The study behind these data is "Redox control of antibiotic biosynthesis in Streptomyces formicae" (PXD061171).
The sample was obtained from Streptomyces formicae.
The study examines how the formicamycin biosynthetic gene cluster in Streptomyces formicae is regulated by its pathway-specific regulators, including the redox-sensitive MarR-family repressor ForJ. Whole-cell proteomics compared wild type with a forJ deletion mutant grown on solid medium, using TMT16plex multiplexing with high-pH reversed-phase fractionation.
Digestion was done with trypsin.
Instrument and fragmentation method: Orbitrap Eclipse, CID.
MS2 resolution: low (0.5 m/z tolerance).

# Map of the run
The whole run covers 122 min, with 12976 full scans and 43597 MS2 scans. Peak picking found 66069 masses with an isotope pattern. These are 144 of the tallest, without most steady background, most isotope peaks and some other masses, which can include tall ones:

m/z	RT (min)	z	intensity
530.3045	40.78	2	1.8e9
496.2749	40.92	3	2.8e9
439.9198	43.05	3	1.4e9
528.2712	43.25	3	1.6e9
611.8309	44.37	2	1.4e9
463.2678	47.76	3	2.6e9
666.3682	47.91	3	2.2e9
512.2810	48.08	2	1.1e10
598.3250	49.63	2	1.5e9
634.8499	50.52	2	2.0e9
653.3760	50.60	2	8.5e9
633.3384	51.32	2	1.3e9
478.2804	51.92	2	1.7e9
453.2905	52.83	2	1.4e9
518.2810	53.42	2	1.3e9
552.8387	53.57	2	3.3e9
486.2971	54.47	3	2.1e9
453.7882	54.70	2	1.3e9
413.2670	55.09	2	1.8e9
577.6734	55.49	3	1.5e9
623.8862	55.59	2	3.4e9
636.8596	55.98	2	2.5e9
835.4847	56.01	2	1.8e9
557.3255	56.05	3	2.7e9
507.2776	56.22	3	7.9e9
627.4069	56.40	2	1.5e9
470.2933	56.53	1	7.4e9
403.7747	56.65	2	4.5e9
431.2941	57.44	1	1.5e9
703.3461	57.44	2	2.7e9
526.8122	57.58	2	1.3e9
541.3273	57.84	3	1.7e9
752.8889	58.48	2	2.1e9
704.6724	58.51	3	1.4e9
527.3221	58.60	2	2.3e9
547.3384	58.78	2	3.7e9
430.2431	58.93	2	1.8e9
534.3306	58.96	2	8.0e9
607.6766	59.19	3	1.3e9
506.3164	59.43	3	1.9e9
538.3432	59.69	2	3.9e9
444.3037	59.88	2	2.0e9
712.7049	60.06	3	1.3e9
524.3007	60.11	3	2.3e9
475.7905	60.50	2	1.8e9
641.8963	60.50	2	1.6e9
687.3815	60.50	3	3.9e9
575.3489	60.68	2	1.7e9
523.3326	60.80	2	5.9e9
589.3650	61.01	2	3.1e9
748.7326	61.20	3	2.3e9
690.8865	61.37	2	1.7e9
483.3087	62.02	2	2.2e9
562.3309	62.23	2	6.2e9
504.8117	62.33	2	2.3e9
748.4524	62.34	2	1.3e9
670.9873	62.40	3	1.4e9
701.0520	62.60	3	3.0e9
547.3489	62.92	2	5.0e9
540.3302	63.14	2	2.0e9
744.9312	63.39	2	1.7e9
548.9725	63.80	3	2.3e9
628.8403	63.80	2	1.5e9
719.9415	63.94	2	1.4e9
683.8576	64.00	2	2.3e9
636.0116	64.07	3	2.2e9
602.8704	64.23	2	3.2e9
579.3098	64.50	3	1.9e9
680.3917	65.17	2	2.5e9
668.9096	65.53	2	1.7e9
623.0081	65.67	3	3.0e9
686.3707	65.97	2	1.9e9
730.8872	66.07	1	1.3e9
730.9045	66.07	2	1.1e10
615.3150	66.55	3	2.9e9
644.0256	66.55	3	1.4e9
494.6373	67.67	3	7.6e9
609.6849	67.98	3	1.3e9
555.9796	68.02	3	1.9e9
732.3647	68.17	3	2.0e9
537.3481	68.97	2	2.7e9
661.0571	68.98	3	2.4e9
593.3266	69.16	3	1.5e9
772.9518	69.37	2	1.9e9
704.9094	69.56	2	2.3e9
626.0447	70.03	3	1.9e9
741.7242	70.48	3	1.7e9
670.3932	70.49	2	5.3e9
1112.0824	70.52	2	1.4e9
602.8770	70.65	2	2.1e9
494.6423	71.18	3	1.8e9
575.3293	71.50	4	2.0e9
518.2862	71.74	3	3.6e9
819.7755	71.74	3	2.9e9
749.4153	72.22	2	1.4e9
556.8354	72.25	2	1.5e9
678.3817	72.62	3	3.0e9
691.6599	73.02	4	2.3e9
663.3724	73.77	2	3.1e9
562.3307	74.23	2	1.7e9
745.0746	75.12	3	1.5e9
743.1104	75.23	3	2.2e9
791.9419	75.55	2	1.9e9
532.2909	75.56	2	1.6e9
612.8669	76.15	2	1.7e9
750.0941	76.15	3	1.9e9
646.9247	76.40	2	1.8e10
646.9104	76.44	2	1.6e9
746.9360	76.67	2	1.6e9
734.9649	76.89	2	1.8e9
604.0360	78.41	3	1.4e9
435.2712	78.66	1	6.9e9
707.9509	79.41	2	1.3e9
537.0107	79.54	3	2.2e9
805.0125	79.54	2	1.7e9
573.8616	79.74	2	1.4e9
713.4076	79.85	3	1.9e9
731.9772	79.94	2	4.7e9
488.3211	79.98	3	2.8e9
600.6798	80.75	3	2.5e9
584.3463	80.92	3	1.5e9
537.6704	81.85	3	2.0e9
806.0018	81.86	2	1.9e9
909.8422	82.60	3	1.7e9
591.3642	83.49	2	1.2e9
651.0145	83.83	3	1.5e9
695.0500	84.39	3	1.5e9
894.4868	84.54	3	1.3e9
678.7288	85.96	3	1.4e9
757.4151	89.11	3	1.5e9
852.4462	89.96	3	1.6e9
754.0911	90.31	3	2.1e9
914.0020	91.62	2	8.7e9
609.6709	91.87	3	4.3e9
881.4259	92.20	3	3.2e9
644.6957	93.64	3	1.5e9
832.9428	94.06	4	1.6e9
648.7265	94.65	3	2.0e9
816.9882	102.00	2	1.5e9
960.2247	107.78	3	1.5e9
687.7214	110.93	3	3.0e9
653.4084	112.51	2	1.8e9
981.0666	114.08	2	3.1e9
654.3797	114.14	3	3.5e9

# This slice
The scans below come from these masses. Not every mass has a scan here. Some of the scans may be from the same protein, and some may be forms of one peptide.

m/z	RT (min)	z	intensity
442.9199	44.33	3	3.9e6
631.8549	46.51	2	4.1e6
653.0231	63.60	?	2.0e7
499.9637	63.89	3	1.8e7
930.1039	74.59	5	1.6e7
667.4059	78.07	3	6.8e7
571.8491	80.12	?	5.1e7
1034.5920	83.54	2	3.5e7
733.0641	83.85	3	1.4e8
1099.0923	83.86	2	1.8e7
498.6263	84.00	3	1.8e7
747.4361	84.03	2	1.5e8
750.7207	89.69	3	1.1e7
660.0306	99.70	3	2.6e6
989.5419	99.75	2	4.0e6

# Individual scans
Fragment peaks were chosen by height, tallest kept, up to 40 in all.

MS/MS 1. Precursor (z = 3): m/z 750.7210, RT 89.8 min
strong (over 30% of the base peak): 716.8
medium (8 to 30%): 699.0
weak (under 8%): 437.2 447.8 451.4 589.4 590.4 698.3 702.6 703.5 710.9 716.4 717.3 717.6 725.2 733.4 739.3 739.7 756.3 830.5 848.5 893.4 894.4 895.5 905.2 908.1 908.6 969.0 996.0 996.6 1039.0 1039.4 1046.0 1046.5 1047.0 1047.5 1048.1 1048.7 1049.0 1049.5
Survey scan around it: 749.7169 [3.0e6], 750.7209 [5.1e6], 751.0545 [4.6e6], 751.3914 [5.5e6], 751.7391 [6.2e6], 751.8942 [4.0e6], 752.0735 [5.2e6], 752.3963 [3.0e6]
Peptide candidates: {"(+304.21)-AGGVIQVADELHGFDFDR": 0.90}
From: Valine dehydrogenase (KY5_3884, A0A291QB91)
Assigned peaks: 589.4 b4 | 710.9 y12++ | 702.6 b5 | 893.4 y7 | 437.2 y3 | 590.4 b4 iso1

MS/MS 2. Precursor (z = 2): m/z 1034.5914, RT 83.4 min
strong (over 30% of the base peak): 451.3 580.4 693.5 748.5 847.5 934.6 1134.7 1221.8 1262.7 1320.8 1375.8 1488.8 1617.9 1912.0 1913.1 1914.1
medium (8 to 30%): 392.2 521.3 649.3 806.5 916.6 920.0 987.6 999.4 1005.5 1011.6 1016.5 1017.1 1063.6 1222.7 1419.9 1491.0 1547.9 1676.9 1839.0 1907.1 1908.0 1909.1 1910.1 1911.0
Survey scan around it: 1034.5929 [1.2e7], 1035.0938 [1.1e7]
Peptide candidates: {"(+304.21)-SEGAVVSAEQLLEK(+304.21)": 0.99}
From: Transcriptional regulatory protein CutR (KY5_5991, A0A291QH18)
Assigned peaks: 1221.8 y8 | 847.5 b6 | 748.5 b5 | 1320.8 y9 | 934.6 y5 | 1134.7 y7 | 1617.9 b13 | 1488.8 b12 | 1375.8 b11 | 451.3 y1 | 693.5 y3 | 1262.7 b10 | 580.4 y2 | 649.3 b4 | 1419.9 y10 | 806.5 y4 | 1547.9 y12 | 1063.6 y6 | 987.6 b8-H2O | 1005.5 b8 | 1491.0 y11 | 1676.9 y13 | 521.3 b2 | 1222.7 y8 iso1 | 916.6 y5-H2O or b7-H2O | 392.2 b1

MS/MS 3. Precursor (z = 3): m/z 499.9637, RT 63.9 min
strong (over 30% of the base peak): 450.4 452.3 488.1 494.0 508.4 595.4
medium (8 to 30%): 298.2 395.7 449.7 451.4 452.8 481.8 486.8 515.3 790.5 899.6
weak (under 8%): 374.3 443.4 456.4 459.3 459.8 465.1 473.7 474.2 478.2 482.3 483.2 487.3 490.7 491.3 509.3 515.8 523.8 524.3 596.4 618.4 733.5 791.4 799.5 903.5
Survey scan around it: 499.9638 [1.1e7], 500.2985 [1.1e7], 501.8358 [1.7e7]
Peptide candidates: {"(+304.21)-ELADGLSGK(+304.21)": 0.99}
From: DUF3558 domain-containing protein (KY5_4573c, A0A291QD14)
Assigned peaks: 452.3 b6++ | 494.0 precursor-H2O+++ | 595.4 y3 | 508.4 y2 | 451.4 y1 | 790.5 b5 | 486.8 b7-H2O++ | 298.2 y3++ | 515.3 b8-H2O++ | 395.7 b5++ | 733.5 b4 | 596.4 y3 iso1 | 618.4 b3 | 509.3 y2 iso1 | 903.5 b6 | 791.4 b5 iso1 | 443.4 b6-H2O++

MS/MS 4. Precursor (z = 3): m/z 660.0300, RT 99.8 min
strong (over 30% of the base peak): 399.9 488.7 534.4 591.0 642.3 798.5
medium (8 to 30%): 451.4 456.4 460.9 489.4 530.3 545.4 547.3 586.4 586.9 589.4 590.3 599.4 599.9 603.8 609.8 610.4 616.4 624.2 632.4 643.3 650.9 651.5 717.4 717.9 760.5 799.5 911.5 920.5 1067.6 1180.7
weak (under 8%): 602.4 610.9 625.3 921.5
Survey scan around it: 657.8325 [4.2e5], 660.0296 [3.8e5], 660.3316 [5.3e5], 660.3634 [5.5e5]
Peptide candidates: {"(+304.21)-AGDVLC(+57.02)FLPGVGEIAR": 0.90}
From: ATP-dependent RNA helicase (KY5_1954, A0A291Q5T5)
Assigned peaks: 591.0 b8++ | 798.5 y8 | 534.4 b7++ | 399.9 y8++ | 799.5 y8 iso1 | 545.4 y5 | 460.9 b6++ | 717.4 b11++ | 1180.7 b8 | 1067.6 b7 | 456.4 y9++ | 760.5 b5 | 920.5 b6 | 609.8 y11++ | 911.5 y9 | 530.3 b3-H2O or y10++

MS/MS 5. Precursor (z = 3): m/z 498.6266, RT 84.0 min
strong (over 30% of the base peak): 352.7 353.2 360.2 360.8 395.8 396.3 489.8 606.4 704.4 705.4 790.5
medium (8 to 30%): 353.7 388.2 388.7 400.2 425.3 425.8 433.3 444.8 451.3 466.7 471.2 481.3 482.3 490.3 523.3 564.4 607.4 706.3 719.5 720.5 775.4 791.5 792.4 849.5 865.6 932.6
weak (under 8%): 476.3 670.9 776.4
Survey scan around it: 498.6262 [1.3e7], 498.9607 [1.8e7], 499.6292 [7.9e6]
Peptide candidates: {"(+304.21)-TSLLAPDVFAR": 0.90}
From: Starvation sensing protein RspB (KY5_0710, A0A291Q2J5)
Assigned peaks: 395.8 b5++ | 352.7 y6++ | 704.4 y6 | 790.5 b5 | 606.4 b3 | 388.2 y7++ | 719.5 b4 | 720.5 b4 iso1 | 775.4 y7 | 444.8 y8++ or b6++ | 476.3 b2-NH3 | 776.4 y7 iso1

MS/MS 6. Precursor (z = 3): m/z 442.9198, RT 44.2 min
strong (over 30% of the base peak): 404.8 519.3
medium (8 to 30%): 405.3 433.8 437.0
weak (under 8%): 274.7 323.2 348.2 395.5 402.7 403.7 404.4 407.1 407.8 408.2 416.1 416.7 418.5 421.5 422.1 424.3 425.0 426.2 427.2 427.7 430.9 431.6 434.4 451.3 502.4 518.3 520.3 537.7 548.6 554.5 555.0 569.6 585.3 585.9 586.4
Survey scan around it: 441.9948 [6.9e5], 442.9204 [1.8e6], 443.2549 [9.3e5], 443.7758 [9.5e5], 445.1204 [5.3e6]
Peptide candidates: no reliable match

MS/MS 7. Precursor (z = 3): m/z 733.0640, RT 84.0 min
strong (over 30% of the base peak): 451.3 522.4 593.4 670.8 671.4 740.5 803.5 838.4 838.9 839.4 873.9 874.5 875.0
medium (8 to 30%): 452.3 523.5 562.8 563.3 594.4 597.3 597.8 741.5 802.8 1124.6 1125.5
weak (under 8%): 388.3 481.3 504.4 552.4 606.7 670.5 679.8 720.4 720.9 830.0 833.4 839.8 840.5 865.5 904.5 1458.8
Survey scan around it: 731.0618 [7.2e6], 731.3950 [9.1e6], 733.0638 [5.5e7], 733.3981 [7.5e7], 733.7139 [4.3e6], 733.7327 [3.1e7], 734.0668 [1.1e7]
Peptide candidates: {"(+304.21)-TGSGPEAGYSFVFAAK(+304.21)": 0.99}
From: D-alanyl-D-alanine carboxypeptidase (KY5_7512, A0A291QL29)
Assigned peaks: 838.9 b14++ | 451.3 y1 | 522.4 y2 | 670.8 b11-H2O++ | 740.5 y4 | 873.9 b15++ | 593.4 y3 | 523.5 y2 iso1 | 802.8 b13++ | 452.3 y1 iso1 | 597.3 b10-H2O++ | 562.8 b9++ | 741.5 y4 iso1 | 594.4 y3 iso1 | 1124.6 b9 | 679.8 b11++ | 833.4 b6 | 720.4 b12-H2O++ | 904.5 b7 | 481.3 b8++ | 504.4 y2-H2O

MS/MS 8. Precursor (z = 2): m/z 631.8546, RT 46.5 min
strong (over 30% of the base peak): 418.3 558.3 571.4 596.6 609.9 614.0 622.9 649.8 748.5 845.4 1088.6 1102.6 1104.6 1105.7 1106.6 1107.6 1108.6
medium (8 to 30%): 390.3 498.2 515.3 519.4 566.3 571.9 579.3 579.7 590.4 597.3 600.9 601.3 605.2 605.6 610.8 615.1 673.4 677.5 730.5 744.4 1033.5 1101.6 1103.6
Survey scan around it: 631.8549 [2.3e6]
Peptide candidates: {"(+304.21)-LTASAPGGER": 0.99}
From: ATP-dependent RNA helicase (KY5_1954, A0A291Q5T5)
Assigned peaks: 622.9 precursor-H2O++ | 845.4 y9 | 418.3 b1 | 748.5 b5 | 1088.6 b9 | 498.2 y5-NH3 | 515.3 y5 | 730.5 b5-H2O | 744.4 y8 | 677.5 b4 | 519.4 b2 | 673.4 y7 | 390.3 a1 | 590.4 b3

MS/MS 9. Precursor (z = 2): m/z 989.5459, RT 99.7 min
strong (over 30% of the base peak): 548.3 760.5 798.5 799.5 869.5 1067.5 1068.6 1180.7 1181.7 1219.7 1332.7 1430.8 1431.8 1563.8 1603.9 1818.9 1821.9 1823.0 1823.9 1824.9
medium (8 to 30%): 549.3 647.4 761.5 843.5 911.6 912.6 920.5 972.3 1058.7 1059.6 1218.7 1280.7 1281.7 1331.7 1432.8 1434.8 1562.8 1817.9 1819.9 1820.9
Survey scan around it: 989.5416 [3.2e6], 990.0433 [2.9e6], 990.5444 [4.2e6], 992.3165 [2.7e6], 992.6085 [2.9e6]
The same neutral mass as scan 4, at another charge and at about the same time. The peaks in common include scan 4's b5, b6, b7, b8, y8 and y9.
Peptide candidates: {"(+304.21)-AGDVLC(+57.02)FLPGVGEIAR": 0.90}
From: ATP-dependent RNA helicase (KY5_1954, A0A291Q5T5)
Assigned peaks: 798.5 y8 | 1180.7 b8 | 548.3 b3 | 760.5 b5 | 1430.8 y13 | 1067.5 b7 | 647.4 b4 | 920.5 b6 | 1218.7 y11 | 549.3 b3 iso1 | 1058.7 y10 | 1331.7 y12 | 761.5 b5 iso1 | 911.6 y9

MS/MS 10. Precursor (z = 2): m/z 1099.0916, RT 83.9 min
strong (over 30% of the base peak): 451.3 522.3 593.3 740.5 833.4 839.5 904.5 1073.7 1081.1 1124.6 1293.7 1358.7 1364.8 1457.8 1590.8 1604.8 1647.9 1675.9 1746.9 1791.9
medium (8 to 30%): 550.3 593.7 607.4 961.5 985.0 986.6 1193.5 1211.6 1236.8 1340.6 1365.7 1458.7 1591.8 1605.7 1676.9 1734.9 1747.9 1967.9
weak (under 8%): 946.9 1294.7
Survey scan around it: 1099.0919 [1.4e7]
Same neutral mass as scan 7, at another charge and at about the same time. Recurring here: scan 7's b6, b7, b9, y1, y3 and y4.
Peptide candidates: {"(+304.21)-TGSGPEAGYSFVFAAK(+304.21)": 0.99}
From: D-alanyl-D-alanine carboxypeptidase (KY5_7512, A0A291QL29)
Assigned peaks: 1457.8 b12 | 1746.9 b15 | 1675.9 b14 | 740.5 y4 | 1604.8 b13 | 904.5 b7 | 1293.7 y9 | 833.4 b6 | 1073.7 y7 | 1364.8 y10 | 1647.9 y13 | 522.3 a3 or y2 | 451.3 y1 | 1124.6 b9 | 1791.9 y15 | 1590.8 y12 | 593.3 y3 | 839.5 y5 | 1358.7 b11 | 986.6 y6 | 1211.6 b10 | 550.3 b3 | 961.5 b8 | 1236.8 y8 | 1340.6 b11-H2O | 607.4 b4 | 1747.9 b15 iso1 | 1605.7 b13 iso1 | 1734.9 y14 | 1458.7 b12 iso1 | 1676.9 b14 iso1 | 1193.5 b10-H2O | 1591.8 y12 iso1 | 1365.7 y10 iso1 | 1294.7 y9 iso1

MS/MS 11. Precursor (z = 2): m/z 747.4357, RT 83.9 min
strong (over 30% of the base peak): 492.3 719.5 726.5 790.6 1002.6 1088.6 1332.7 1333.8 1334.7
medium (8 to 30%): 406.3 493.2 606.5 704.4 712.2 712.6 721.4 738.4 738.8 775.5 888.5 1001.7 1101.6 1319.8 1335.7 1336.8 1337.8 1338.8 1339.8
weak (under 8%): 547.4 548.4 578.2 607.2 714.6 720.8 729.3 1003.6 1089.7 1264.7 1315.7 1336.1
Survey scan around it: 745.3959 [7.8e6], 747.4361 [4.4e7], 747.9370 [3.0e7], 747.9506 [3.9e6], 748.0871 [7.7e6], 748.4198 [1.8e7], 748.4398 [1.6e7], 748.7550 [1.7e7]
Same neutral mass as scan 5, at another charge and at about the same time. The peaks in common include that scan's b3, b4, b5, y6 and y7.
Peptide candidates: {"(+304.21)-TSLLAPDVFAR": 0.99}
From: Starvation sensing protein RspB (KY5_0710, A0A291Q2J5)
Assigned peaks: 492.3 y4 | 1002.6 b7 | 790.6 b5 | 719.5 b4 | 1088.6 y10 | 704.4 y6 | 606.5 b3 | 775.5 y7 | 888.5 y8 | 1319.8 b10 | 738.4 precursor-H2O++ | 1001.7 y9 | 406.3 b1 | 1101.6 b8 | 1089.7 y10 iso1 | 607.2 y5 | 1003.6 b7 iso1

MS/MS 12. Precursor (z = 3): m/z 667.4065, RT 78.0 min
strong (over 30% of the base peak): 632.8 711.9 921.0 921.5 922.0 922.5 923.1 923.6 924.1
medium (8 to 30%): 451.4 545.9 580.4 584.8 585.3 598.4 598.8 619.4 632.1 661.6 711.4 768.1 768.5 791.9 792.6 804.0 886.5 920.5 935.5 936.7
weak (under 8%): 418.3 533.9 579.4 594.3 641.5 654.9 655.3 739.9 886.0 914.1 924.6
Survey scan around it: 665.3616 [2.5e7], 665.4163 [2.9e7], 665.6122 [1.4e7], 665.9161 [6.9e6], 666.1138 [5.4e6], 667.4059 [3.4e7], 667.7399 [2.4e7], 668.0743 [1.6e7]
Peptide candidates: {"(+304.21)-IK(+304.21)SEELLLAYGR": 0.90}
From: Valine dehydrogenase (KY5_3884, A0A291QB91)
Assigned peaks: 711.9 b7++ | 920.5 b3-NH3 | 598.4 b5++ | 768.1 b8++ | 804.0 b9++ | 791.9 y11++ | 661.6 precursor-H2O+++ | 533.9 b4++ | 418.3 b1 | 654.9 b6++ | 579.4 y5

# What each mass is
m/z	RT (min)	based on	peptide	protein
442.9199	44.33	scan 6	unlabelled	-
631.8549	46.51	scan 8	(+304.21)-LTASAPGGER	ATP-dependent RNA helicase (A0A291Q5T5)
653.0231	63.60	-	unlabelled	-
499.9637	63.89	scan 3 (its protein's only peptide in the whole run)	(+304.21)-ELADGLSGK(+304.21)	DUF3558 domain-containing protein (A0A291QD14) (rests on one peptide)
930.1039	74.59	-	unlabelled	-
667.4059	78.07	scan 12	(+304.21)-IK(+304.21)SEELLLAYGR	Valine dehydrogenase (A0A291QB91)
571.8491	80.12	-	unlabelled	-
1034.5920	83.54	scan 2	(+304.21)-SEGAVVSAEQLLEK(+304.21)	Transcriptional regulatory protein CutR (A0A291QH18)
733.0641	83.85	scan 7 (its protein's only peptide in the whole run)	(+304.21)-TGSGPEAGYSFVFAAK(+304.21)	D-alanyl-D-alanine carboxypeptidase (A0A291QL29) (rests on one peptide)
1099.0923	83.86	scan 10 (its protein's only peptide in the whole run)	(+304.21)-TGSGPEAGYSFVFAAK(+304.21)	D-alanyl-D-alanine carboxypeptidase (A0A291QL29) (rests on one peptide)
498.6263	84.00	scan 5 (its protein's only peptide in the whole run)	(+304.21)-TSLLAPDVFAR	Starvation sensing protein RspB (A0A291Q2J5) (rests on one peptide)
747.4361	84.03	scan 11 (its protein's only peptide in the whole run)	(+304.21)-TSLLAPDVFAR	Starvation sensing protein RspB (A0A291Q2J5) (rests on one peptide)
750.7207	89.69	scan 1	(+304.21)-AGGVIQVADELHGFDFDR	Valine dehydrogenase (A0A291QB91)
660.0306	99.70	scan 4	(+304.21)-AGDVLC(+57.02)FLPGVGEIAR	ATP-dependent RNA helicase (A0A291Q5T5)
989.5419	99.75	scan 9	(+304.21)-AGDVLC(+57.02)FLPGVGEIAR	ATP-dependent RNA helicase (A0A291Q5T5)

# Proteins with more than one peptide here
- Scans 1 and 12: 2 peptides of Valine dehydrogenase (KY5_3884, A0A291QB91). These scans cover residues 98-109 and 299-316 of its 359 residues.
- Scans 4, 8 and 9: 2 peptides of ATP-dependent RNA helicase (KY5_1954, A0A291Q5T5). These scans cover residues 238-253 and 504-513 of its 857 residues.